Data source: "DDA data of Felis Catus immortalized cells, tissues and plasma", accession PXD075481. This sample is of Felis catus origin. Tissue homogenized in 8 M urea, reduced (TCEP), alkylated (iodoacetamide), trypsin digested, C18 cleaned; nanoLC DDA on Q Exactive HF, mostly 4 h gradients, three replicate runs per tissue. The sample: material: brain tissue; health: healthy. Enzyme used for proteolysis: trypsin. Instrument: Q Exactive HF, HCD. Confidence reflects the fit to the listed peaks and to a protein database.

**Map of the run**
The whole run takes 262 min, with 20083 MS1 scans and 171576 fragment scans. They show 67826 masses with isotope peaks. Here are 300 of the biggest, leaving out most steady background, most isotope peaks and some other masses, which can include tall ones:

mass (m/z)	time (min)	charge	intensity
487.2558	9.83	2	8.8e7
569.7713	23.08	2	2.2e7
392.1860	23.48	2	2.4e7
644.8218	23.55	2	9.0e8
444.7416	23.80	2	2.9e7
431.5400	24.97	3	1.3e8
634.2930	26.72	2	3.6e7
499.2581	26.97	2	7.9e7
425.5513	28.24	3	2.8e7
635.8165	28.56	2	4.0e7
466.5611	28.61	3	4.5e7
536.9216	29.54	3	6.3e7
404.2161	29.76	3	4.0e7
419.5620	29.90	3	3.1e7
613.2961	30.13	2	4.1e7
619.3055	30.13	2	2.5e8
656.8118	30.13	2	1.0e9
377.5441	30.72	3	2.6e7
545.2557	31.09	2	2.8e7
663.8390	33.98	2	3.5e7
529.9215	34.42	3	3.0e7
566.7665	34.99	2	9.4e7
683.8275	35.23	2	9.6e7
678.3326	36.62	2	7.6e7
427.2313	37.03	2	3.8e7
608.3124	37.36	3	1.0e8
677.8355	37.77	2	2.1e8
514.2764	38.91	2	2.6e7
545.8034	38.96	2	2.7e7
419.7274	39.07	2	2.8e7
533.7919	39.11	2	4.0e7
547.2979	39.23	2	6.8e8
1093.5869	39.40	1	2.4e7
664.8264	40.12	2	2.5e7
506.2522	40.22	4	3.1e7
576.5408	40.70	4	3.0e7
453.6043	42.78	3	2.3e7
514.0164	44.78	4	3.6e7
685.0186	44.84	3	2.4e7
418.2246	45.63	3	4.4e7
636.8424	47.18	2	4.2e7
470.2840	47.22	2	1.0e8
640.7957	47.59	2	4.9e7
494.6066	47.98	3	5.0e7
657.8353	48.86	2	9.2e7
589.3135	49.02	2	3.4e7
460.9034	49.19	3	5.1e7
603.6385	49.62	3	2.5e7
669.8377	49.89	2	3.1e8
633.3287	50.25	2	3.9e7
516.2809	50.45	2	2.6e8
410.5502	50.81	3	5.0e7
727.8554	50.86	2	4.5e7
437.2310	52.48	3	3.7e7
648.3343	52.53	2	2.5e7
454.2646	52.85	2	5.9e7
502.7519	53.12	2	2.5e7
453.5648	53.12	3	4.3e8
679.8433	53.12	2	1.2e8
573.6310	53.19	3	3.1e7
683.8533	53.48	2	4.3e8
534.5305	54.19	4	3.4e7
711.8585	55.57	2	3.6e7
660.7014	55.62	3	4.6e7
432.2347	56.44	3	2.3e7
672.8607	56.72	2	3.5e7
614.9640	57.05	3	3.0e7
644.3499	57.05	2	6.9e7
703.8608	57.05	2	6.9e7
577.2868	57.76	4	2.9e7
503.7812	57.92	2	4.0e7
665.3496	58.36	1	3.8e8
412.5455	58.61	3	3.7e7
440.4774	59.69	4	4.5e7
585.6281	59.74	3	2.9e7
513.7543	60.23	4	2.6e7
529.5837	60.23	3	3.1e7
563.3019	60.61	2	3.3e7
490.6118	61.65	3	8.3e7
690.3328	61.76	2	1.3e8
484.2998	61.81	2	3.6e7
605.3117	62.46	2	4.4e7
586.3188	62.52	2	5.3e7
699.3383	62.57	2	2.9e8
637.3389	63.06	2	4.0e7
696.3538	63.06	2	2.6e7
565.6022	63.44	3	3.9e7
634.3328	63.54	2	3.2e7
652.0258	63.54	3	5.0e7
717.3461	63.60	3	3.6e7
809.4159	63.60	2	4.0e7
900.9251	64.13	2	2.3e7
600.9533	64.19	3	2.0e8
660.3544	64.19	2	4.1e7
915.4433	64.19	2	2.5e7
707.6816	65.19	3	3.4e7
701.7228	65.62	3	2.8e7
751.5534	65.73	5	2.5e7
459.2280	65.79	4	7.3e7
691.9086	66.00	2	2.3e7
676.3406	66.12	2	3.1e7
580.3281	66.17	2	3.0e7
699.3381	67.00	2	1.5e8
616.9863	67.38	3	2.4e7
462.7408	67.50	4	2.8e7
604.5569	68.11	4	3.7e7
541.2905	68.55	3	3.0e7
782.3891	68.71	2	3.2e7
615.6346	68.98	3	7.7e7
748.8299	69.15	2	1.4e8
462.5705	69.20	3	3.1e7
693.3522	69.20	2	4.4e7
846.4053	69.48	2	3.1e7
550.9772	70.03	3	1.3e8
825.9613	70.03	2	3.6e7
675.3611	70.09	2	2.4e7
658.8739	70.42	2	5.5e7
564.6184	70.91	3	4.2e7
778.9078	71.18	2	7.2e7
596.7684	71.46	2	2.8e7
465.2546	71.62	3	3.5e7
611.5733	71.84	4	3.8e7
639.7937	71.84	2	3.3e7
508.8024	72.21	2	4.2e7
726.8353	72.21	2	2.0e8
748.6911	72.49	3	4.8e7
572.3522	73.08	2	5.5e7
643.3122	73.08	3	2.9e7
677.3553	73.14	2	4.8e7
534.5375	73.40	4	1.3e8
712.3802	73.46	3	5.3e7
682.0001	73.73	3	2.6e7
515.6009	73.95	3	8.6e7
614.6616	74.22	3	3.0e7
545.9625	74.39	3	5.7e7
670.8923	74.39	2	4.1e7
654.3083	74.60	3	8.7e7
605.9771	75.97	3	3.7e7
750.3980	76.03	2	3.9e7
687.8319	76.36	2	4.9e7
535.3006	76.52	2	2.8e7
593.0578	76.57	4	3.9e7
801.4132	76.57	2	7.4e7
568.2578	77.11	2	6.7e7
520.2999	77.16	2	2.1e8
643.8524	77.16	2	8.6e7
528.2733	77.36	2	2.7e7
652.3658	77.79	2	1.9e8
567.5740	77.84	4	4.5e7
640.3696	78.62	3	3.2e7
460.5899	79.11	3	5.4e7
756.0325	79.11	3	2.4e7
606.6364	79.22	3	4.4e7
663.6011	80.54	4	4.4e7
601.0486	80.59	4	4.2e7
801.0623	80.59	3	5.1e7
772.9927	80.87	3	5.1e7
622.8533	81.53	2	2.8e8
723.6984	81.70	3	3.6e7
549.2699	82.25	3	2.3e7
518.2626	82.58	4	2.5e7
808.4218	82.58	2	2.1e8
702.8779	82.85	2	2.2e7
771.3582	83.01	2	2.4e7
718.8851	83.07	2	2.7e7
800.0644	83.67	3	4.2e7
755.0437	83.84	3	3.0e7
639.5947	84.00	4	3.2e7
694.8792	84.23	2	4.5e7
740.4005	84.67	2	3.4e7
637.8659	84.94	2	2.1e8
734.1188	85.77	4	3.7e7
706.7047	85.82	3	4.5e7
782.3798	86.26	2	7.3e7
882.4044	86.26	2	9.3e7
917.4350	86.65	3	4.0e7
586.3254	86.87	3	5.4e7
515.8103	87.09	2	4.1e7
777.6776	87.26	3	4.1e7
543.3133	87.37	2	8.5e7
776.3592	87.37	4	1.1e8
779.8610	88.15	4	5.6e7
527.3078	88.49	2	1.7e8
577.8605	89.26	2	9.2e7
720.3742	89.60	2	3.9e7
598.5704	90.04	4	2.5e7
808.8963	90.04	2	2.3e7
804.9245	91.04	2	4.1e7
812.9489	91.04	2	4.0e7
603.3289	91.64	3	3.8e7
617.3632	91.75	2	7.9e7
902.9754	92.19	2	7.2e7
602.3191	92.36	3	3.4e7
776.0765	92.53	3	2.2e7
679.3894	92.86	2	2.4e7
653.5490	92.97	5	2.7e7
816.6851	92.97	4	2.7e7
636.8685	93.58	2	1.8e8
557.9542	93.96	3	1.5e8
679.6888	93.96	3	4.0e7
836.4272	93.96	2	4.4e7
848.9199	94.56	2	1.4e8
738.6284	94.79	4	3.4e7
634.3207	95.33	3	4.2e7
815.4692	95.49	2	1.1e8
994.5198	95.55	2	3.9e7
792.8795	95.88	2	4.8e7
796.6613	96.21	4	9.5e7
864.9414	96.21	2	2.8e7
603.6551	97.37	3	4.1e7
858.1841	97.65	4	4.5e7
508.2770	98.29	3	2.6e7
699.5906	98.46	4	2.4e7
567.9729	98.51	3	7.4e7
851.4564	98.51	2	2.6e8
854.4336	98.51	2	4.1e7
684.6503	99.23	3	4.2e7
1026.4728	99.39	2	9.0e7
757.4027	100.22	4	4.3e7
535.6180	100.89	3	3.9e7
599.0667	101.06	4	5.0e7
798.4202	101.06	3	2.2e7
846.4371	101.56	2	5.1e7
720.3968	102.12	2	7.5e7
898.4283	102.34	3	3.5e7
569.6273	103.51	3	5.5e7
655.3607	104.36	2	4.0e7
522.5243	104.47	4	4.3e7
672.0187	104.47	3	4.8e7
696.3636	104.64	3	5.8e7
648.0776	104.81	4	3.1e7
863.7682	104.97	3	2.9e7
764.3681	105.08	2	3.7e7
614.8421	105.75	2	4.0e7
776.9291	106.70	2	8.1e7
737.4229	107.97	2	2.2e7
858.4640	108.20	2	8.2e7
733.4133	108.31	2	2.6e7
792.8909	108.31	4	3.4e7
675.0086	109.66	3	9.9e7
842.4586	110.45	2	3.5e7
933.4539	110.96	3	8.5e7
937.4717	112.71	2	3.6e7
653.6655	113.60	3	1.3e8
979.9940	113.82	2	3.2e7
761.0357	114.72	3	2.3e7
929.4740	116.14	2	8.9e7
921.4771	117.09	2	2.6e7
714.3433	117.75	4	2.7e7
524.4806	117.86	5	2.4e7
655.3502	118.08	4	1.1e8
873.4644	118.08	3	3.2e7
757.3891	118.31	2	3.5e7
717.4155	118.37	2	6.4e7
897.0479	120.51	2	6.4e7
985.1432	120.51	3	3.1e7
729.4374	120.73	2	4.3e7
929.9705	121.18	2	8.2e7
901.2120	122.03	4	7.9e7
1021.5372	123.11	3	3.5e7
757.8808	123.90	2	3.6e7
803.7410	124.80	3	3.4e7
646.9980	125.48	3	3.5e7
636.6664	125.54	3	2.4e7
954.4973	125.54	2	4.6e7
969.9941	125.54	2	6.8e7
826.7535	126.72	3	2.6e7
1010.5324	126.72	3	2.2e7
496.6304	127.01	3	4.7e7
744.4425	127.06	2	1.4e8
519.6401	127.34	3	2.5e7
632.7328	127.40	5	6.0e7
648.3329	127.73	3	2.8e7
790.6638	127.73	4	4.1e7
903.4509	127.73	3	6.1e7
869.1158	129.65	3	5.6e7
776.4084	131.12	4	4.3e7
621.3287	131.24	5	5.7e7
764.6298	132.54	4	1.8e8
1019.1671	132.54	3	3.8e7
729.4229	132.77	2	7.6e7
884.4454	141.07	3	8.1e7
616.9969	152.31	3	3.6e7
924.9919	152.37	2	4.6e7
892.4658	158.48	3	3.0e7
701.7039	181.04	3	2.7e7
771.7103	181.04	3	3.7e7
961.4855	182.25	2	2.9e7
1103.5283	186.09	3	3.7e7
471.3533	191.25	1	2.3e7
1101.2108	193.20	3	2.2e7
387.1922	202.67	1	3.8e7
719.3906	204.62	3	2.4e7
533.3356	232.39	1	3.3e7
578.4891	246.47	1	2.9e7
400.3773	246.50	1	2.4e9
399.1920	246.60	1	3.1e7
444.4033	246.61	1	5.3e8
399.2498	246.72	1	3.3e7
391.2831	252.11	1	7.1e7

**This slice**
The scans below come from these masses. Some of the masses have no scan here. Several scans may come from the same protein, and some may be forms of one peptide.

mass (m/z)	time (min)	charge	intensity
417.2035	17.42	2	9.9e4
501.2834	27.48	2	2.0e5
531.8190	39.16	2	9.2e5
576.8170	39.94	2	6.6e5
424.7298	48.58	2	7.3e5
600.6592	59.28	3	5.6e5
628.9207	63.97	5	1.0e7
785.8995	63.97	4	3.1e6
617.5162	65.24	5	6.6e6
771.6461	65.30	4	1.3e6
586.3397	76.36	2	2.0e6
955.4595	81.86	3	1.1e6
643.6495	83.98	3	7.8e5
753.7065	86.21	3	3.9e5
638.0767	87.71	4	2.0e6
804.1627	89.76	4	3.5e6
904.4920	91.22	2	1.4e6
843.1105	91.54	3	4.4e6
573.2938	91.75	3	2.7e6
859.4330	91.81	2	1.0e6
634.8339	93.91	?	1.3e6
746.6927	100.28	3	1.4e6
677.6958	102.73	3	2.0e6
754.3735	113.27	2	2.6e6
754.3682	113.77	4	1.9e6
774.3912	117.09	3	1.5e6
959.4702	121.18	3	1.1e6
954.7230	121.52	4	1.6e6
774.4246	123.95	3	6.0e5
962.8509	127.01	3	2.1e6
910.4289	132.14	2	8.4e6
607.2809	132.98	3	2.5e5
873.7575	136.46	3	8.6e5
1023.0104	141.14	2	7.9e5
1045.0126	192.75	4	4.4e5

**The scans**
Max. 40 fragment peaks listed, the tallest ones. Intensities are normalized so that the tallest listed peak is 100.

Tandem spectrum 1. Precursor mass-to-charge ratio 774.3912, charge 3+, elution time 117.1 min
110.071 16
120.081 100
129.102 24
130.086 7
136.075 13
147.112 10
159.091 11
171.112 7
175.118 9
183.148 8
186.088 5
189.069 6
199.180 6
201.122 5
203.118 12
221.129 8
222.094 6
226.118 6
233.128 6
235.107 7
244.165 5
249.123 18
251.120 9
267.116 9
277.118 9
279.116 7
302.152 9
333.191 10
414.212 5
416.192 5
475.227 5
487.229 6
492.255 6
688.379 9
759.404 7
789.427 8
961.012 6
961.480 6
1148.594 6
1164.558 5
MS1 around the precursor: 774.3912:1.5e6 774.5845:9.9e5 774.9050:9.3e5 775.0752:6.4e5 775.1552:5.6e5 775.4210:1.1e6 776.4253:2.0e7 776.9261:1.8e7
Ion assignments:
136.08	imm Y
159.09	imm W
175.12	y1
475.23	y4-NH3
492.26	y4
688.38	y6
789.43	y7
1164.56	y10
Top candidate: WLDTQVVLAMPYDTPVPGYR
Est. probability: 90%
Other possibilities: -
Protein: Alpha-1,4 glucan phosphorylase (PYGL, A0ABI7VWS2)

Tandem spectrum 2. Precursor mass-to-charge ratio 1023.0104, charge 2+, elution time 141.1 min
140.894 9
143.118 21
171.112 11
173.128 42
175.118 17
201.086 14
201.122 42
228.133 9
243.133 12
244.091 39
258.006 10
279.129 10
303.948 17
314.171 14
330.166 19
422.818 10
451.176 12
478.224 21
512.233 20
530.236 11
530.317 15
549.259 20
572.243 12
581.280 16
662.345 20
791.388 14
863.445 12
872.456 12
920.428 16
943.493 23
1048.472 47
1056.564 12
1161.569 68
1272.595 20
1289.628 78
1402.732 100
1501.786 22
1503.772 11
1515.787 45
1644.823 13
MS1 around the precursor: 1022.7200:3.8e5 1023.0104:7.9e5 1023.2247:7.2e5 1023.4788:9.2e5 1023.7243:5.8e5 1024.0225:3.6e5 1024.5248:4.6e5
Ion assignments:
173.13	a2
175.12	y1
201.09	internal EA
201.12	b2
243.13	internal LE
314.17	internal LEA
330.17	b3
478.22	y4
512.23	b5-H2O
530.24	b5
549.26	y5
581.28	y10++
662.35	y6
791.39	y7
920.43	y8
1048.47	y9
1161.57	y10
1272.60	y11-NH3
1289.63	y11
1402.73	y12
1515.79	y13
1644.82	y14
Top candidate: SLEAEILQLQEELASSER
Est. probability: 99%
Other possibilities: -
Protein: Myosin heavy chain 10 (MYH10, A0ABI7Z1Y0)

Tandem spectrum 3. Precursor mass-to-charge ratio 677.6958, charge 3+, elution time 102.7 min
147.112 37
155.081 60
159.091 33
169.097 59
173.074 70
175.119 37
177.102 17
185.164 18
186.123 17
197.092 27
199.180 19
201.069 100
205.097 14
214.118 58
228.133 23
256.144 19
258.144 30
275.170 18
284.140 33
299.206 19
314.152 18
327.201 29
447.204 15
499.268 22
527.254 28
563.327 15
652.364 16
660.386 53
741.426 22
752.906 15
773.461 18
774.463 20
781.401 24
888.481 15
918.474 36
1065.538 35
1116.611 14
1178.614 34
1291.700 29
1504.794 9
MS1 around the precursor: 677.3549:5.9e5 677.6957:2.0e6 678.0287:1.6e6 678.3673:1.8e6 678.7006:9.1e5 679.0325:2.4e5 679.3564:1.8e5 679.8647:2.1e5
Ion assignments:
147.11	y1
186.12	a2
197.09	b2-NH3
214.12	b2
228.13	internal IGG
258.14	y2-NH3
275.17	y2
314.15	internal PCI
327.20	internal IGGV
499.27	a5
527.25	b5
652.36	y5
752.91	y13++
781.40	y6
918.47	y7
1065.54	y8
1178.61	y9
1291.70	y10
1504.79	y13
Top candidate: VNPCIGGVILFHETLYQK
Est. probability: 99%
Other possibilities: -
Protein: Fructose-bisphosphate aldolase (ALDOA, A0ABI7ZTN8)

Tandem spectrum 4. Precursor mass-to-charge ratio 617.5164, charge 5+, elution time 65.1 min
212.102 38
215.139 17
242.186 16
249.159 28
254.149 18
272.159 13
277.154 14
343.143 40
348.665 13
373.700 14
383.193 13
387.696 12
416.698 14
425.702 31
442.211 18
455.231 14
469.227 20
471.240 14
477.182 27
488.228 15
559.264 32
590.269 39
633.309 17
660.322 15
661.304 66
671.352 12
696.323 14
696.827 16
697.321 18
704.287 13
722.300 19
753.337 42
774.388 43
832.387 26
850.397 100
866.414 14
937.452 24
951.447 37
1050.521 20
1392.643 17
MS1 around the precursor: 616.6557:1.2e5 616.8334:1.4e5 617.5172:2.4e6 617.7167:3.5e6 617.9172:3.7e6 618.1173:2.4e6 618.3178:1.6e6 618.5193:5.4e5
Ion assignments:
212.10	internal PN
215.14	internal TL
242.19	internal LK
249.16	internal IY-CO
254.15	b3-H2O
272.16	b3
277.15	internal IY
343.14	internal PNM
348.67	y6++
387.70	b7++
416.70	y8-H2O++
425.70	y8++
442.21	internal PNMV
469.23	b8++
471.24	internal KPNM
477.18	internal SDHH
488.23	y4
559.26	y5
633.31	a6
660.32	b12-H2O++
661.30	b6
696.32	y6
696.83	y13++
753.34	y7
774.39	b7
832.39	y8-H2O
850.40	y8
937.45	b8
951.45	y9
1392.64	y13
Top candidate: ALSDHHIYLEGTLLKPNMVTPGHACTHK
Est. probability: 90%
Other possibilities: -
Protein: Fructose-bisphosphate aldolase (ALDOA, A0ABI7ZTN8)

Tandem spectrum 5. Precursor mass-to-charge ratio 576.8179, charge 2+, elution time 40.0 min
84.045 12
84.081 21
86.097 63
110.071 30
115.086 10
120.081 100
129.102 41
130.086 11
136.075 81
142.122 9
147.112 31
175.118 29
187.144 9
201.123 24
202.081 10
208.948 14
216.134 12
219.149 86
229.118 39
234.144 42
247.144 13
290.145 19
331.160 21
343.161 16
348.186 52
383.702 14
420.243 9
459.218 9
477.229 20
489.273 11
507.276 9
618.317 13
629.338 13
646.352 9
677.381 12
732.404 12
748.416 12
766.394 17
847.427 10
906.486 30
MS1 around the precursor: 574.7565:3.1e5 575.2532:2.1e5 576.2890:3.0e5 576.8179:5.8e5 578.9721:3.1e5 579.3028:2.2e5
Ion assignments:
84.08	imm K-NH3
86.10	imm L/I
120.08	imm F
129.10	y1-H2O
130.09	y1-NH3
147.11	y1
219.15	a2
247.14	b2
420.24	y4
507.28	y5
646.35	b7
677.38	y7
748.42	y8
906.49	y10
Top candidate: FVGTAGLSSSVK
Est. probability: 98%
Other possibilities: -
Protein: G protein-regulated inducer of neurite outgrowth C-terminal domain-containing protein (GPRIN1, A0ABI7ZHQ7)

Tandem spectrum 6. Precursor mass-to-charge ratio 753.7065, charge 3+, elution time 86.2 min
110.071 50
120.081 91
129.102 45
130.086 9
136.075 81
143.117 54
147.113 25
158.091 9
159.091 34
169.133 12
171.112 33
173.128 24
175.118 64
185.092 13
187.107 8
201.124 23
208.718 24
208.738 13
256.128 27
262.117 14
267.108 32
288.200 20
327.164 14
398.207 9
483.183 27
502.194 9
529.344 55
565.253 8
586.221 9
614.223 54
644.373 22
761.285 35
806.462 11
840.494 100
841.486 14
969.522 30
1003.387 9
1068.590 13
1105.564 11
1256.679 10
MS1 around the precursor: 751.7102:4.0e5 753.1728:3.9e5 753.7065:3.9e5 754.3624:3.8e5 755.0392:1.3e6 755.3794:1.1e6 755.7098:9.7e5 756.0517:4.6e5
Ion assignments:
110.07	imm H
120.08	imm F
158.09	y1-NH3
173.13	internal TV-CO
175.12	y1
201.12	internal TV
262.12	internal FN
267.11	b2
288.20	y2
483.18	b4
502.19	b8++
529.34	y4
614.22	b5
644.37	y5
761.29	b6
840.49	y7
969.52	y8
1003.39	b8
1068.59	y9
1256.68	y11
Top candidate: HETDMFNQSTVEPVDQLLR
Est. probability: 90%
Other possibilities: -
Protein: Growth arrest specific 7 (GAS7, A0ABI8A745)

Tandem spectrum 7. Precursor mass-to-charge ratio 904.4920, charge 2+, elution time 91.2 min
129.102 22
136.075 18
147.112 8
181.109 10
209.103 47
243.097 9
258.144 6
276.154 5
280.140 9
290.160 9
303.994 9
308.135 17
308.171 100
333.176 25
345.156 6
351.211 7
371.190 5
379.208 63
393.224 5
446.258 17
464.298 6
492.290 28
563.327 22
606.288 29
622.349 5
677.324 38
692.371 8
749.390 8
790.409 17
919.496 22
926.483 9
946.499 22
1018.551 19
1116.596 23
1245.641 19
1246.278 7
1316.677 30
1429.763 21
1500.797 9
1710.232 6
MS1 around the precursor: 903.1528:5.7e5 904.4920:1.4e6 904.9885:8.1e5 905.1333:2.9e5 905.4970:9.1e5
Ion assignments:
129.10	y1-H2O
147.11	y1
181.11	internal AH-CO
209.10	internal AH
258.14	y2-H2O
276.15	y2
280.14	internal AHA
290.16	b3-H2O
308.17	b3
333.18	y3
345.16	internal IAC[Carbamidomethyl]
351.21	a4
371.19	internal LAEG
379.21	b4
393.22	internal AHAL
446.26	y4
464.30	a5
492.29	b5
563.33	b6
606.29	y5
677.32	y6
692.37	b7
749.39	b8
790.41	y7
919.50	b10
946.50	y9
1018.55	b11
1116.60	y11
1245.64	y12
1316.68	y13
1429.76	y14
1500.80	y15
Top candidate: VAHALAEGLGVIAC[Carbamidomethyl]IGEK
Est. probability: 99%
Other possibilities: -
Protein: Triosephosphate isomerase (USP5, A0ABI7XRR2)

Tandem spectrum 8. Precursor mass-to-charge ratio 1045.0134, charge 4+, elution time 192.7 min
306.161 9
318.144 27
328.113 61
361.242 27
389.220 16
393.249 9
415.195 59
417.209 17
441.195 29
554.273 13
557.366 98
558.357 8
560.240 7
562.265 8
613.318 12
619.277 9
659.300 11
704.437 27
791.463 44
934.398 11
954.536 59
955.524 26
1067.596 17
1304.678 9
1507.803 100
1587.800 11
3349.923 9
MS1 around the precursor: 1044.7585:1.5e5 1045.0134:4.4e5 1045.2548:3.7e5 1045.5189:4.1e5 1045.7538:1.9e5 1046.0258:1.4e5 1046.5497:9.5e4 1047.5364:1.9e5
Ion assignments:
318.14	internal PYG
328.11	internal PDD
361.24	y3
415.20	b3
417.21	internal PYGV
441.20	internal PDDL
557.37	y5
562.27	b4
619.28	b5
659.30	internal PEGEFV
704.44	y6
791.46	y7
954.54	y8
1067.60	y9
1507.80	y13
Top candidate: DIWFGTPEGEFVSMGIISDGNPYGVPDDLLYSFPVTIK via the M+1 peak
Est. probability: 80%
Other possibilities: DIWFGTPEGEFVSMGIISDGN[Deamidated]PYGVPDDLLYSFPVTIK - 10%
The 1 Da shift has two readings: isotope or deamidation.
Protein: Malate dehydrogenase, cytoplasmic (MDH1, Q7YRU4)

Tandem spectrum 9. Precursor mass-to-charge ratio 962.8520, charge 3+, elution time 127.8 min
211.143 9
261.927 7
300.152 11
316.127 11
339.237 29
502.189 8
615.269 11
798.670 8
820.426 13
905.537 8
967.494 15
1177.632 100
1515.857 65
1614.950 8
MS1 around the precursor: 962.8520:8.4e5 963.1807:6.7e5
Ion assignments:
211.14	internal PL
300.15	b3
316.13	internal EW
339.24	internal PLK
502.19	internal GEWE
615.27	b5
820.43	y8
967.49	y9
1177.63	y11
1515.86	y14
1614.95	y15
Top candidate: IGEWELIQESSVPLKPLFGPGYTGIR
Est. probability: 90%
Other possibilities: -
Protein: Triosephosphate isomerase (USP5, A0ABI7XRR2)

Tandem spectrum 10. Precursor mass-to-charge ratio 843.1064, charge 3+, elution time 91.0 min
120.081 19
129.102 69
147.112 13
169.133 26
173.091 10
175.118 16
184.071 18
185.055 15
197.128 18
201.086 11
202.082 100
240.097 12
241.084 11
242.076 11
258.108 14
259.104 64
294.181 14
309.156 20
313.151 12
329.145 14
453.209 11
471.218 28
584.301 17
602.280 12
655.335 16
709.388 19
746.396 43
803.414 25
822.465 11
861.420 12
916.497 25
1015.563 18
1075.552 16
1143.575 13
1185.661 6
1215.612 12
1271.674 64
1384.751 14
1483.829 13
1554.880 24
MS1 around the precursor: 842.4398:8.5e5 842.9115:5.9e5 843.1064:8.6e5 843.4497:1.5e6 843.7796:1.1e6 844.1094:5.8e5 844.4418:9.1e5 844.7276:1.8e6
Ion assignments:
129.10	y1-H2O
147.11	y1
169.13	internal PV-CO
184.07	b2-H2O
185.06	b2-NH3
197.13	internal PV
202.08	b2
242.08	b3-NH3
259.10	b3
329.15	internal PSGS
471.22	internal PSGSAA
746.40	y6
861.42	y7
1075.55	y9
1271.67	y11
1384.75	y12
1483.83	y13
1554.88	y14
Top candidate: NSGMPSGSAAIAVLPVTLDTPMNRK
Est. probability: 90%
Other possibilities: -
Protein: Dihydropteridine reductase (QDPR, A0ABI7Z0V0)

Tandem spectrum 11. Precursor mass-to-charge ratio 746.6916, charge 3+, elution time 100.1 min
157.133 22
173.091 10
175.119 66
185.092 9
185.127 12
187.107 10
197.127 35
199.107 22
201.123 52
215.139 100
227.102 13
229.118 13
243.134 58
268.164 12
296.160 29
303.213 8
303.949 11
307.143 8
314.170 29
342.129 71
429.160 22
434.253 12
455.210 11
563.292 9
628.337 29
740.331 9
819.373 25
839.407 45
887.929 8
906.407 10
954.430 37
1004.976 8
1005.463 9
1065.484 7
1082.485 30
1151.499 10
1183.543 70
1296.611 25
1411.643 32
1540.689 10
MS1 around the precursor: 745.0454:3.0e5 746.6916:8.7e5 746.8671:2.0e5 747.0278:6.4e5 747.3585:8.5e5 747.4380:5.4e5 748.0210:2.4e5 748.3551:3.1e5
Ion assignments:
157.13	internal LA-CO
175.12	y1
185.09	internal SP
185.13	internal LA
199.11	internal PE-CO
201.12	internal LS
215.14	a2
227.10	internal PE
229.12	internal DL
243.13	b2
296.16	b3-H2O
303.21	y2
314.17	b3
342.13	internal PED
429.16	internal SPED
434.25	y3
455.21	internal PEDL
563.29	y4
819.37	y13++
839.41	y6
906.41	y15++
954.43	y7
1082.49	y8
1183.54	y9
1296.61	y10
1411.64	y11
1540.69	y12
Top candidate: ELALSSPEDLTQDFEEMKR
Est. probability: 99%
Other possibilities: -
Protein: Microtubule associated protein 1A (MAP1A, A0ABI7Z5R3)

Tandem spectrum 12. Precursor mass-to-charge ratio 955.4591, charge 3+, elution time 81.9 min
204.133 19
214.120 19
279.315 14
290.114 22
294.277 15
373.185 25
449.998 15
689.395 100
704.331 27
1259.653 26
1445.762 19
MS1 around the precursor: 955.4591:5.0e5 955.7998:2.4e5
Ion assignments:
204.13	y2
290.11	internal GMT
373.19	internal PQF
689.40	y6
1259.65	y11
1445.76	y13
Top candidate: LGMTDPASMGN[Deamidated]TEIVSPTKEDPQFLGK
Est. probability: 35%
Other possibilities: LGMTDPASMGNTEIVSPTKEDPQFLGK via the M+1 peak - 25%; something unlisted - 40%
The 1 Da shift has two readings: isotope or deamidation.
Protein: G protein-regulated inducer of neurite outgrowth C-terminal domain-containing protein (GPRIN1, A0ABI7ZHQ7), if the peptide is right

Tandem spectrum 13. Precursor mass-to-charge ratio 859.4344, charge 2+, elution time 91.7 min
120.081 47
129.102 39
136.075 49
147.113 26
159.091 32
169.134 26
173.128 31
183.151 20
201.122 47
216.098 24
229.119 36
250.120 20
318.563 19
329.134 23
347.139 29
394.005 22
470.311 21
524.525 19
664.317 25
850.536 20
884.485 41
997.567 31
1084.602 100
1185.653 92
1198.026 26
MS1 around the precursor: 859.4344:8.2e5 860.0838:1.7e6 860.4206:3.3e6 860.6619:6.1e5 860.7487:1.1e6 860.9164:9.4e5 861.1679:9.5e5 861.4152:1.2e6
Ion assignments:
159.09	imm W
173.13	internal SI-CO
201.12	internal SI
216.10	b2
329.13	b3-H2O
347.14	b3
884.49	y8
997.57	y9
1084.60	y10
1185.65	y11
Top candidate: QSMWTSIISSHLATR
Est. probability: 90%
Other possibilities: -
Protein: Dihydropteridine reductase (QDPR, A0ABI7Z0V0)

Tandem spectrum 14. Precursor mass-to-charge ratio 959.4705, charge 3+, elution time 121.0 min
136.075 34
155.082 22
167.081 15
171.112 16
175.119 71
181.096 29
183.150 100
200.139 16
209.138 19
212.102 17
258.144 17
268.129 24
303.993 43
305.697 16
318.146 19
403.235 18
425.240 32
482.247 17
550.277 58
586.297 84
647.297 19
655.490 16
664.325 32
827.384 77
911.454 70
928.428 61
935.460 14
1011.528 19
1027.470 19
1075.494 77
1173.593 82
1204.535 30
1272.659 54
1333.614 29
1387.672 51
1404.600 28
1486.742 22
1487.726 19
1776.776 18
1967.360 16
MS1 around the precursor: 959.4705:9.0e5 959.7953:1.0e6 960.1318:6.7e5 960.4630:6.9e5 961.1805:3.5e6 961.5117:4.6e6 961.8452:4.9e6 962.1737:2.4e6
Ion assignments:
136.08	imm Y
171.11	internal GI
175.12	y1
212.10	internal NP
258.14	b2
550.28	y4
586.30	b11++
647.30	y5-NH3
664.33	y5
827.38	y6
928.43	y7
1075.49	y8
1204.54	y9
1404.60	y11
Top candidate: EKYGIGEPTVPSTIAEEFTYNPFMR
Est. probability: 90%
Other possibilities: -
Protein: Hydroxyacylglutathione hydrolase, mitochondrial (IGFALS, A0ABI7WDT4)
Looks chimeric with: YGPIVDVYVPLDFYTR/2 at m/z 958.99, with y7 911.45, y9 1173.59, y10 1272.66, y11 1387.67, y12 1486.74

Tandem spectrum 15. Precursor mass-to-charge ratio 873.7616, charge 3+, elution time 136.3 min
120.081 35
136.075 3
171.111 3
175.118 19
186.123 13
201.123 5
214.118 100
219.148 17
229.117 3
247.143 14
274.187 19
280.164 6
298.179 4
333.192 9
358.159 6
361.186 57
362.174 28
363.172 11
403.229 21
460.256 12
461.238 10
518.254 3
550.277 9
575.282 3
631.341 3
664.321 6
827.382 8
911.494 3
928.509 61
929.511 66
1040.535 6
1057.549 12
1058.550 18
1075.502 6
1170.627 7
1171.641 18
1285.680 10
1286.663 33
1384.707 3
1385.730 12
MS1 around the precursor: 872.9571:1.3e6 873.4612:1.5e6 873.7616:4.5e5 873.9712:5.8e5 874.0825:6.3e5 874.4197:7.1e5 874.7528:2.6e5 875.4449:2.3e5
Against scan 14, the neutral mass is about 257.13 Da lighter. Shared peaks include scan 14's y1, y4, y5, y6 and y8.
Ion assignments:
120.08	imm F
136.08	imm Y
175.12	y1
550.28	y4
664.32	y5
827.38	y6
1075.50	y8
1286.66	b13
Top candidate: YGIGEPTVPSTIAEEFTYNPFMR
Est. probability: 90%
Other possibilities: -
Protein: Hydroxyacylglutathione hydrolase, mitochondrial (IGFALS, A0ABI7WDT4)

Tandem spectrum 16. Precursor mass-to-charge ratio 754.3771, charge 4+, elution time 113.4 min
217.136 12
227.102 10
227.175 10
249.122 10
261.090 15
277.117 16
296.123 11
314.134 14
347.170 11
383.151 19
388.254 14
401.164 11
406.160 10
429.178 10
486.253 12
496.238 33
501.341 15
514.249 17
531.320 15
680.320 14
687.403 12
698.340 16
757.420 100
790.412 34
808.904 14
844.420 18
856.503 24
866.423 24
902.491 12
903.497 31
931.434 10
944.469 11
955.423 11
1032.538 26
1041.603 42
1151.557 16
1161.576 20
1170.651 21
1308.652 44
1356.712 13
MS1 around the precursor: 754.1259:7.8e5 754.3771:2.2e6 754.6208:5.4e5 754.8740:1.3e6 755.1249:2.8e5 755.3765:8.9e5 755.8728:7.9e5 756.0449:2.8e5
Ion assignments:
227.10	internal PE
261.09	internal ME
296.12	b3-H2O
314.13	b3
383.15	b4-H2O
401.16	b4
429.18	internal PAME
486.25	a5
496.24	b5-H2O
514.25	b5
531.32	y4
680.32	b7-H2O
698.34	b7
757.42	y6
808.90	y13++
844.42	y14++
856.50	y7
866.42	b9
944.47	y16++
1041.60	y9
1170.65	y10
1356.71	y11
Top candidate: SPESLPSPAMESIAMEWEGKVPELKDR via the M+1 peak
Est. probability: 98%
Other possibilities: -
Protein: Microtubule associated protein 1A (MAP1A, A0ABI7Z5R3)

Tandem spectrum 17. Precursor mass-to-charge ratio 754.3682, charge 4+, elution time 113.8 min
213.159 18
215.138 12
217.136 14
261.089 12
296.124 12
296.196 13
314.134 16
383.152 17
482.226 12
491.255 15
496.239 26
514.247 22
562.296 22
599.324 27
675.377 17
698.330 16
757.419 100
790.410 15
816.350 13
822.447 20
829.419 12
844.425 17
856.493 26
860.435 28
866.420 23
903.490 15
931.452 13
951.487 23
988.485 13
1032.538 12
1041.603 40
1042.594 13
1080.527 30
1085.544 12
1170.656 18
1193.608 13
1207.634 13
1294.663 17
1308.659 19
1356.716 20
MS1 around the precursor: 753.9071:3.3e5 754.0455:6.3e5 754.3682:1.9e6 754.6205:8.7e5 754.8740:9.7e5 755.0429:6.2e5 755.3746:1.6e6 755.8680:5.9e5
Ion assignments:
261.09	internal ME
296.12	b3-H2O
314.13	b3
383.15	b4-H2O
496.24	b5-H2O
514.25	b5
698.33	b7
757.42	y6
844.43	y14++
856.49	y7
866.42	b9
1041.60	y9
1170.66	y10
1356.72	y11
Top candidate: SPESLPSPAMESIAMEWEGKVPELKDR via the M+1 peak
Est. probability: 90%
Other possibilities: -
Protein: Microtubule associated protein 1A (MAP1A, A0ABI7Z5R3)

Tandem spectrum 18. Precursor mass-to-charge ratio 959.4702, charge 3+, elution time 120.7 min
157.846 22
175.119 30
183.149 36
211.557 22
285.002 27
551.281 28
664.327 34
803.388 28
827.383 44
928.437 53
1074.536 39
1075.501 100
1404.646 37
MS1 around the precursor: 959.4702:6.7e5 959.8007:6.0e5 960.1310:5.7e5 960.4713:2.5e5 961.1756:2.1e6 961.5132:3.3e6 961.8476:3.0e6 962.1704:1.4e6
The same precursor as scan 14 and at about the same time. The peaks in common include scan 14's y1, y5, y6, y7 and y8.
Ion assignments:
175.12	y1
664.33	y5
827.38	y6
928.44	y7
1074.54	b10
1075.50	y8
1404.65	y11
Top candidate: EKYGIGEPTVPSTIAEEFTYNPFMR
Est. probability: 90%
Other possibilities: -
Protein: Hydroxyacylglutathione hydrolase, mitochondrial (IGFALS, A0ABI7WDT4)

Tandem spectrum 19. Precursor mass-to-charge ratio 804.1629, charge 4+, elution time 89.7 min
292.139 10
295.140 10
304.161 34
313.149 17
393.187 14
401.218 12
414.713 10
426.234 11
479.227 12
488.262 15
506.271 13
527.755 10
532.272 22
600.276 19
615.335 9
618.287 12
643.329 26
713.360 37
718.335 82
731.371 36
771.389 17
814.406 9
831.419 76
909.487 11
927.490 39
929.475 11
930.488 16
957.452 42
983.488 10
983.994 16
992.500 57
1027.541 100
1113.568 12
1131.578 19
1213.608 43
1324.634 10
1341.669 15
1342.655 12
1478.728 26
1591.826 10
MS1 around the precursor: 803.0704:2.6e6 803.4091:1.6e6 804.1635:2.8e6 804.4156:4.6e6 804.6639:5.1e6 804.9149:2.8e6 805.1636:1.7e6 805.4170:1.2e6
Ion assignments:
292.14	internal PGH
295.14	internal PSQ-H2O
304.16	y2
313.15	internal PSQ
393.19	internal PGHT
401.22	internal PVFG
426.23	b4
506.27	internal PGHTL
532.27	y4
618.29	internal PSQFGT
643.33	internal PGHTLH
713.36	b7-H2O
718.34	y6
731.37	b7
831.42	y7
909.49	b9-H2O
927.49	b9
930.49	y8
983.49	y18-H2O++
983.99	y18-NH3++
992.50	y18++
1027.54	y9
1113.57	b11-H2O
1131.58	b11
1213.61	y11
1324.63	y12-NH3
1341.67	y12
1478.73	y13
Top candidate: LPSQFGTPVFGVPGHTLHQGEPVLGEVEER
Est. probability: 98%
Other possibilities: -
Protein: Microtubule associated protein 1A (MAP1A, A0ABI7Z5R3)

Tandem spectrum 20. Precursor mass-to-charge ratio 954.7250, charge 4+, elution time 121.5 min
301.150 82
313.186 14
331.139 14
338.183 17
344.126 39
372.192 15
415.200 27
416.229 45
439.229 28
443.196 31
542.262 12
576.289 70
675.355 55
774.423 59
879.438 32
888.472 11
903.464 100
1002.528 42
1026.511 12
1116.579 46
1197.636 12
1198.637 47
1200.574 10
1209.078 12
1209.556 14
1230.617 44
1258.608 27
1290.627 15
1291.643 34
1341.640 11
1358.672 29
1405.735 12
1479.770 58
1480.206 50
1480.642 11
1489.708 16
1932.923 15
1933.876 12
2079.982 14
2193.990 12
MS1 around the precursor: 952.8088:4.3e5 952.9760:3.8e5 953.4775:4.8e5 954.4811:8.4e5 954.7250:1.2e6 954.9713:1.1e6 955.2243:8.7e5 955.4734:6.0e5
Ion assignments:
301.15	internal TQA
313.19	internal QAL
331.14	internal SGW
338.18	y2
344.13	internal PDM
439.23	y3
443.20	internal PDMV
542.26	internal PDMVV
576.29	y4
675.36	y5
774.42	y6
903.46	y7
1002.53	y8
1116.58	y9
1200.57	b11
1209.08	y20++
1230.62	y10
1258.61	y21++
1341.64	y11-NH3
1358.67	y11
1489.71	y12
1932.92	y16
2079.98	y17
Top candidate: ISGWTQALPDMVVSHLFGKEEMQNNVEVVHTYR via the M+1 peak
Est. probability: 98%
Other possibilities: -
Protein: N-myc downstream-regulated gene 1 protein (NDRG1, A0ABI7WEZ7)

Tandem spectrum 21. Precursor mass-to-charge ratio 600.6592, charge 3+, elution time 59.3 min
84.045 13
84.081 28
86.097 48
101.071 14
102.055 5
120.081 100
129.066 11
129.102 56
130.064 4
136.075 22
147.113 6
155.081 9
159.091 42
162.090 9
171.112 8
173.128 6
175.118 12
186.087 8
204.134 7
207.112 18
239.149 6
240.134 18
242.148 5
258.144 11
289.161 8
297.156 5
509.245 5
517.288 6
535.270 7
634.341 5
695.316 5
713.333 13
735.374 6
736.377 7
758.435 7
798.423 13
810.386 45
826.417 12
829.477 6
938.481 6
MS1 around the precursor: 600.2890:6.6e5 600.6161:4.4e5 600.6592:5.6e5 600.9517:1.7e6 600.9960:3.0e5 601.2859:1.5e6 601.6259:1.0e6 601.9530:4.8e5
Ion assignments:
84.05	imm E-H2O
84.08	imm K-NH3
86.10	imm L/I
101.07	imm Q
102.06	imm E
129.10	y1-H2O
147.11	y1
204.13	y2
535.27	y5
634.34	y6
695.32	b7-H2O
713.33	b7
798.42	a8
826.42	b8
Top candidate: NRPNSGSLIQVVTTEGK
Est. probability: 90%
Other possibilities: -
Protein: Dihydropteridine reductase (QDPR, A0ABI7Z0V0)
Looks chimeric with: FSWGAEGQKPGFGYGGR/3 at m/z 600.95, with y1 175.12, y3 289.16, y5 509.25, y8 810.39, y9 938.48

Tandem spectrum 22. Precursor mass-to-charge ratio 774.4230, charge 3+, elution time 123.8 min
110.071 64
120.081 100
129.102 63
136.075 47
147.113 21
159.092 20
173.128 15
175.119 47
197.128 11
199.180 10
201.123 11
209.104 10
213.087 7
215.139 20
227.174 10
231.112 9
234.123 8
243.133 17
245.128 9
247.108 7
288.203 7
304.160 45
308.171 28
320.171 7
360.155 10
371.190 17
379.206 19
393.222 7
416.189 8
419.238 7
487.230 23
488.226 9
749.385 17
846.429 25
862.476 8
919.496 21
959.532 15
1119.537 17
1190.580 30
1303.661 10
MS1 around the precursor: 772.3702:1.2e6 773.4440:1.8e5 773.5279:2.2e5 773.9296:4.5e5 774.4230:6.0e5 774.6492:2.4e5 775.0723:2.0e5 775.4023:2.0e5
Relative to scan 7, the neutral mass is about 513.28 Da heavier. The peaks in common include scan 7's b3, b4, b8 and b10. Shifted by that mass: that scan's y6 to 1190.58 (y10 here), y7 to 1303.66 (y11 here).
Ion assignments:
110.07	imm H
175.12	y1
209.10	internal AH
304.16	y2
308.17	b3
371.19	internal LAEG
379.21	b4
393.22	internal AHAL
749.39	b8
846.43	y7
862.48	b9
919.50	b10
1119.54	y9
1190.58	y10
1303.66	y11
Top candidate: VAHALAEGLGVIAC[Carbamidomethyl]IGEKLDER
Est. probability: 99%
Other possibilities: -
Protein: Triosephosphate isomerase (USP5, A0ABI7XRR2)

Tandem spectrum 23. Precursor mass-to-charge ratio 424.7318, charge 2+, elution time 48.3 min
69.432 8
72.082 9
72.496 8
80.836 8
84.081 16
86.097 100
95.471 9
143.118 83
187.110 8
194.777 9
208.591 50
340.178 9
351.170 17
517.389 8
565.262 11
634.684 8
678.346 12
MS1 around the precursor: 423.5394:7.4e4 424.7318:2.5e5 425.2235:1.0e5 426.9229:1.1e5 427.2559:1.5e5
Ion assignments:
72.08	imm V
84.08	imm K-NH3
86.10	imm L/I
143.12	a2
351.17	y3
565.26	y5
678.35	y6
Top candidate: GLLDVTCK
Est. probability: 60%
Other possibilities: something unlisted - 40%
Protein: S-phase kinase-associated protein 1 (SKP1, A0ABI7Z9Y1), if the peptide is right

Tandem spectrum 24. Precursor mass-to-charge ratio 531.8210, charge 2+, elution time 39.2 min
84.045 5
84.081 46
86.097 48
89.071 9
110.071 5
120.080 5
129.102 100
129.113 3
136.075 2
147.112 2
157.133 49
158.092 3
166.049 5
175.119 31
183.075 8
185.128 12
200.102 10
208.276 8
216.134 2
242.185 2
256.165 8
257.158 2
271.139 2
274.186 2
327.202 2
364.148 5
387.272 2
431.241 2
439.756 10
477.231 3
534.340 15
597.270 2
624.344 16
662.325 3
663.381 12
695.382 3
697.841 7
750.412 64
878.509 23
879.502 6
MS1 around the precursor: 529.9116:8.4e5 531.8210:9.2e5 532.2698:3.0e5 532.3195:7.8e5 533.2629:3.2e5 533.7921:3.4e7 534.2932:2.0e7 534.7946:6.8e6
Ion assignments:
84.05	imm E-H2O
84.08	imm K-NH3
86.10	imm L/I
120.08	imm F
129.11	imm R
157.13	a2
158.09	y1-NH3
175.12	y1
185.13	b2
216.13	internal KS
242.19	internal LK
257.16	y2-NH3
274.19	y2
364.15	internal SEF
387.27	y3
431.24	y7-NH3++
439.76	y7++
477.23	internal SEFL
534.34	y4
663.38	y5
750.41	y6
878.51	y7
Top candidate: ALKSEFLVR
Est. probability: 99%
Other possibilities: -
Protein: Purine rich element binding protein A (PURA, A0ABI7ZWW8)
Looks chimeric with: ALALAPGPPTR/2 at m/z 532.32, with b3 256.17, y6 624.34, y7 695.38, y9 879.50

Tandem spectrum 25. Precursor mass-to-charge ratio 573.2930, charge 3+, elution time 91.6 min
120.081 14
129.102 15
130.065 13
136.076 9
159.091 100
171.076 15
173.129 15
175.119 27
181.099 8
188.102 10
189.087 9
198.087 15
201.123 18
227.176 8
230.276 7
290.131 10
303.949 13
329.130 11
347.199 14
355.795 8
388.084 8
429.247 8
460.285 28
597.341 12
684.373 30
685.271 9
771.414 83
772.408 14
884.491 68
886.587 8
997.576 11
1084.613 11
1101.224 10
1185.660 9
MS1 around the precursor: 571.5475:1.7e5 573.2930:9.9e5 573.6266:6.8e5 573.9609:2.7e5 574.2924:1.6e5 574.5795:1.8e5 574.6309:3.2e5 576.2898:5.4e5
Same neutral mass as scan 13, at another charge and at about the same time. Shared peaks include scan 13's y8, y9, y10 and y11.
Ion assignments:
159.09	imm W
171.08	internal TS-H2O
173.13	internal SI-CO
175.12	y1
188.10	a2
189.09	internal TS
198.09	b2-H2O
201.12	internal SI
227.18	internal II
329.13	b3-H2O
347.20	y3
460.29	y4
597.34	y5
684.37	y6
771.41	y7
884.49	y8
997.58	y9
1084.61	y10
1185.66	y11
Top candidate: QSMWTSIISSHLATR
Est. probability: 99%
Other possibilities: -
Protein: Dihydropteridine reductase (QDPR, A0ABI7Z0V0)

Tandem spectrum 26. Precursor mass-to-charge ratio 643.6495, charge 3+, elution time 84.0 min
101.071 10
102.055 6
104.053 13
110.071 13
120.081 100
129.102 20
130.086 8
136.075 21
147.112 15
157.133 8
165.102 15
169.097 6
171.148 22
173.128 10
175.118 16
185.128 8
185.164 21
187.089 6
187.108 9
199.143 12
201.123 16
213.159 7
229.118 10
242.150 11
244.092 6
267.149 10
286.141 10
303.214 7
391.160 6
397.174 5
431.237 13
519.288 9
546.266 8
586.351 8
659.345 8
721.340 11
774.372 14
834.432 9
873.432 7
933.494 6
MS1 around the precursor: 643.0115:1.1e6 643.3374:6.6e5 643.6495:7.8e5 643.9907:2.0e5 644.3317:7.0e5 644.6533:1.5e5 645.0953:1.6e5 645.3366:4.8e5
Ion assignments:
101.07	imm Q
102.06	imm E
175.12	y1
242.15	b2
431.24	y3
546.27	y4
659.35	y5
774.37	y6
873.43	y7
Top candidate: LQQELDDLTVDLDQQR
Est. probability: 90%
Other possibilities: -
Protein: Myosin heavy chain 10 (MYH10, A0ABI7Z1Y0)

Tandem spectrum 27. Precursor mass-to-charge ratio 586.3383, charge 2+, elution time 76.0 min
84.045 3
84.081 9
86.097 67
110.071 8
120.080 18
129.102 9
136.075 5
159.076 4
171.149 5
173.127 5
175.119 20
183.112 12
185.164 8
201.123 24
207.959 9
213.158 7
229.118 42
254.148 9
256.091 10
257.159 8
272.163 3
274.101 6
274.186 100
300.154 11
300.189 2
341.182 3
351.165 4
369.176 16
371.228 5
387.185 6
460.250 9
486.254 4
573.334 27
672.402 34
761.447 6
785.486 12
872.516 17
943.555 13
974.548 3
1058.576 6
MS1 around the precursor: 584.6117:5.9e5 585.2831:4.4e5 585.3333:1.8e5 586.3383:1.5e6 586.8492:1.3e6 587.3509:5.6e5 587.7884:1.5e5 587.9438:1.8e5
Ion assignments:
86.10	imm L/I
159.08	internal AS
175.12	y1
185.16	internal LV-CO
201.12	a2
213.16	internal LV
229.12	b2
256.09	internal DAS-H2O
257.16	y2-NH3
272.16	a3
274.10	internal DAS
274.19	y2
300.15	b3
300.19	internal SLV
369.18	b4-H2O
371.23	internal ASLV
387.19	b4
460.25	y4
573.33	y5
672.40	y6
785.49	y7
872.52	y8
943.56	y9
1058.58	y10
Top candidate: LDASLVIADVR
Est. probability: 99%
Other possibilities: -
Protein: Hyaluronan and proteoglycan link protein 2 (HAPLN2, A0ABI7WR14)

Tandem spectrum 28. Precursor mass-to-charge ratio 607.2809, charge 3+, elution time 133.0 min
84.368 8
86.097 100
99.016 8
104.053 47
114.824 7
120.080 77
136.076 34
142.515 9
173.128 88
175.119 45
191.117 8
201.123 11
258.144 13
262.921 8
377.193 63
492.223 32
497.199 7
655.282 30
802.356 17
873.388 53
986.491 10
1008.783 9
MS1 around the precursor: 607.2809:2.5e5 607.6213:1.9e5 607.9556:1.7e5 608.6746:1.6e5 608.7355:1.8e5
Ion assignments:
86.10	imm L/I
104.05	imm M
120.08	imm F
136.08	imm Y
173.13	a2
175.12	y1
201.12	b2
258.14	b3
377.19	y3
492.22	y4
497.20	internal AFYD
655.28	y5
802.36	y6
873.39	y7
Top candidate: TVGMLSNMIAFYDMAR
Est. probability: 99%
Other possibilities: -
Protein: V-type proton ATPase catalytic subunit A (ATP6V1A, A0ABI7XGE4)

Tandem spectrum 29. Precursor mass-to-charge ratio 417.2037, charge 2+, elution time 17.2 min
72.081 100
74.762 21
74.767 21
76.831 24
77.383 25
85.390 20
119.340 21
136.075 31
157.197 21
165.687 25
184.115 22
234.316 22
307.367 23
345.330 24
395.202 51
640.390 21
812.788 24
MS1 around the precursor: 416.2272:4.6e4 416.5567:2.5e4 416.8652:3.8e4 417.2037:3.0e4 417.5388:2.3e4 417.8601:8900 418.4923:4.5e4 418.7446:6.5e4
Ion assignments: -
Top candidate: unassigned

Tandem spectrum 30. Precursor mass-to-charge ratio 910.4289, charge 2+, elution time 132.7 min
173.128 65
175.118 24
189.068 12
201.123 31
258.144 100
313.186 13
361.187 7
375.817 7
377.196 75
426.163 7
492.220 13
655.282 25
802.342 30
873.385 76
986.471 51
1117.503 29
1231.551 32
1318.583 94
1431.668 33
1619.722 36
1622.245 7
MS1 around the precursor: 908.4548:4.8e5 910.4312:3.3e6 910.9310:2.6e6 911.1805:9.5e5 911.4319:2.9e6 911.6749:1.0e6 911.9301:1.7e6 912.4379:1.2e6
Same neutral mass as scan 28, in a different charge state and at about the same time. The peaks in common include scan 28's b2, b3, y1, y3, y4, y5, y6 and y7.
Ion assignments:
173.13	a2
175.12	y1
189.07	internal GM
201.12	b2
258.14	b3
377.20	y3
426.16	internal FYD
492.22	y4
655.28	y5
802.34	y6
873.39	y7
986.47	y8
1117.50	y9
1231.55	y10
1318.58	y11
1431.67	y12
1619.72	y14
Top candidate: TVGMLSNMIAFYDMAR
Est. probability: 99%
Other possibilities: -
Protein: V-type proton ATPase catalytic subunit A (ATP6V1A, A0ABI7XGE4)

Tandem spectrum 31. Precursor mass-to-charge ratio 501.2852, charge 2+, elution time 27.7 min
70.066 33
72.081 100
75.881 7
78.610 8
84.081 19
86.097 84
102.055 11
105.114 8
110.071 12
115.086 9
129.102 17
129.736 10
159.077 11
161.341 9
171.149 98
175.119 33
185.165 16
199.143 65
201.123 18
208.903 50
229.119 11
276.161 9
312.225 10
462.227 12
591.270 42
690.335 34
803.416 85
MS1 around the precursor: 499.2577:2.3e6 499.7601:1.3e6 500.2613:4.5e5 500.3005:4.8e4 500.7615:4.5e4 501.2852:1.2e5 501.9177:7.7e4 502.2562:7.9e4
Ion assignments:
72.08	imm V
86.10	imm L/I
102.06	imm E
159.08	internal AS
171.15	a2
175.12	y1
199.14	b2
201.12	internal VE-CO
229.12	internal VE
312.23	b3
462.23	y4
591.27	y5
690.34	y6
803.42	y7
Top candidate: VVLVEASER
Est. probability: 99%
Other possibilities: -
Protein: Protoporphyrinogen oxidase (PPOX, A0ABI7Y4G5)

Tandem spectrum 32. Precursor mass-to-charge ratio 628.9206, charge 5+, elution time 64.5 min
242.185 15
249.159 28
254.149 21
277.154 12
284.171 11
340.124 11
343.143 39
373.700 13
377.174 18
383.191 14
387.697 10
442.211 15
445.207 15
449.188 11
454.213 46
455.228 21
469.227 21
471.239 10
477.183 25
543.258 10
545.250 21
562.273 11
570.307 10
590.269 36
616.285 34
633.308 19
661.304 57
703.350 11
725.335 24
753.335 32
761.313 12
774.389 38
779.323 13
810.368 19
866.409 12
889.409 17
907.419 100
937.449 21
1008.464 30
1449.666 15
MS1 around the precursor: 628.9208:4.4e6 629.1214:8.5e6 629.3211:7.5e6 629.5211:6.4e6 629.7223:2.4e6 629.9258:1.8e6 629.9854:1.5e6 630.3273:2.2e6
Compared with scan 4, this peptide measures about 57.02 Da heavier. Shared peaks include that scan's b6, b7, b7++, b8 and b8++. Shifted by that mass, divided by the ion's charge: that scan's y4 to 545.25, y5 to 616.29, y6 to 753.34, y6++ to 377.17, y7 to 810.37.
Ion assignments:
242.19	internal LK
249.16	internal IY-CO
254.15	b3-H2O
277.15	internal IY
284.17	y2
340.12	internal SDH
343.14	internal PNM
377.17	y6++
387.70	b7++
442.21	internal PNMV
445.21	y8-H2O++
454.21	y8++
469.23	b8++
471.24	internal KPNM
477.18	internal SDHH
543.26	internal PNMVT
545.25	y4
616.29	y5
633.31	a6
661.30	b6
725.34	y13++
753.34	y6
774.39	b7
810.37	y7
889.41	y8-H2O
907.42	y8
937.45	b8
1008.46	y9
1449.67	y13
Top candidate: ALSDHHIYLEGTLLKPNMVTPGHAC[Carbamidomethyl]THK
Est. probability: 90%
Other possibilities: -
Protein: Fructose-bisphosphate aldolase (ALDOA, A0ABI7ZTN8)

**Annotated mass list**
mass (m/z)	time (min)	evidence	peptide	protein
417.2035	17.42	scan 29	unknown	-
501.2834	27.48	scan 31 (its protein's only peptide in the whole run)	VVLVEASER	PPOX (rests on one peptide)
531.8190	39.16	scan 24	ALKSEFLVR	PURA
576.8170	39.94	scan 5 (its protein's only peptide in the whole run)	FVGTAGLSSSVK	GPRIN1 (rests on one peptide)
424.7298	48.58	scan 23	GLLDVTCK (uncertain)	SKP1, if the peptide is right
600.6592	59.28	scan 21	NRPNSGSLIQVVTTEGK	QDPR
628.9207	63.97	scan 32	ALSDHHIYLEGTLLKPNMVTPGHAC[Carbamidomethyl]THK	ALDOA
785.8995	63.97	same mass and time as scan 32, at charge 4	ALSDHHIYLEGTLLKPNMVTPGHAC[Carbamidomethyl]THK	ALDOA
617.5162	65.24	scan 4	ALSDHHIYLEGTLLKPNMVTPGHACTHK	ALDOA
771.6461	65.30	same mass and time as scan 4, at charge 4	ALSDHHIYLEGTLLKPNMVTPGHACTHK	ALDOA
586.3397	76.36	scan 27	LDASLVIADVR	HAPLN2
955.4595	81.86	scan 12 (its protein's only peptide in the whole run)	LGMTDPASMGN[Deamidated]TEIVSPTKEDPQFLGK (only a guess)	GPRIN1, if the peptide is right (rests on one peptide)
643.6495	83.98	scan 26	LQQELDDLTVDLDQQR	MYH10
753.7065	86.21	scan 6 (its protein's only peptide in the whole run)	HETDMFNQSTVEPVDQLLR	GAS7 (rests on one peptide)
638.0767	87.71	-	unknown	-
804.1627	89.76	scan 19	LPSQFGTPVFGVPGHTLHQGEPVLGEVEER	MAP1A
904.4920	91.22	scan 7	VAHALAEGLGVIAC[Carbamidomethyl]IGEK	USP5
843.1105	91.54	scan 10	NSGMPSGSAAIAVLPVTLDTPMNRK	QDPR
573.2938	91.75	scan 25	QSMWTSIISSHLATR	QDPR
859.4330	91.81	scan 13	QSMWTSIISSHLATR	QDPR
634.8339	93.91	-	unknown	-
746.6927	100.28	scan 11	ELALSSPEDLTQDFEEMKR	MAP1A
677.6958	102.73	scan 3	VNPCIGGVILFHETLYQK	ALDOA
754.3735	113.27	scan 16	SPESLPSPAMESIAMEWEGKVPELKDR via the M+1 peak	MAP1A
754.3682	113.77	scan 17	SPESLPSPAMESIAMEWEGKVPELKDR via the M+1 peak	MAP1A
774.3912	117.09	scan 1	WLDTQVVLAMPYDTPVPGYR	PYGL
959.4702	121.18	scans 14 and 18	EKYGIGEPTVPSTIAEEFTYNPFMR	IGFALS
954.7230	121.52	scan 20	ISGWTQALPDMVVSHLFGKEEMQNNVEVVHTYR via the M+1 peak	NDRG1
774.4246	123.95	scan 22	VAHALAEGLGVIAC[Carbamidomethyl]IGEKLDER	USP5
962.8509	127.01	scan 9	IGEWELIQESSVPLKPLFGPGYTGIR	USP5
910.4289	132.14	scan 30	TVGMLSNMIAFYDMAR	ATP6V1A
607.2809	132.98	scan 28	TVGMLSNMIAFYDMAR	ATP6V1A
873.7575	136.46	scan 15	YGIGEPTVPSTIAEEFTYNPFMR	IGFALS
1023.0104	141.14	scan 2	SLEAEILQLQEELASSER	MYH10
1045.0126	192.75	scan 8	DIWFGTPEGEFVSMGIISDGNPYGVPDDLLYSFPVTIK via the M+1 peak (uncertain)	MDH1

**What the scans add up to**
- Scans 2 and 26: 2 peptides of Myosin heavy chain 10 (MYH10, A0ABI7Z1Y0). These scans cover residues 1446-1461 and 1705-1722 of its 2026 residues.
- Scans 3, 4 and 32: 2 peptides of Fructose-bisphosphate aldolase (ALDOA, A0ABI7ZTN8). These scans cover residues 149-166 and 295-322 of its 443 residues.
- Scans 7, 9 and 22: 3 peptides of Triosephosphate isomerase (USP5, A0ABI7XRR2). These scans cover residues 337-362 and 955-976 of its 1090 residues.
- Scans 10, 13, 21 and 25: 3 peptides of Dihydropteridine reductase (QDPR, A0ABI7Z0V0). These scans cover residues 108-122, 166-190 and 218-234 of its 242 residues.
- Scans 11, 16, 17 and 19: 3 peptides of Microtubule associated protein 1A (MAP1A, A0ABI7Z5R3). These scans cover residues 760-778, 1192-1221 and 1563-1589 of its 3034 residues.
- Scans 14, 15 and 18: 2 peptides of Hydroxyacylglutathione hydrolase, mitochondrial (IGFALS, A0ABI7WDT4). These scans cover residues 251-275 of its 524 residues.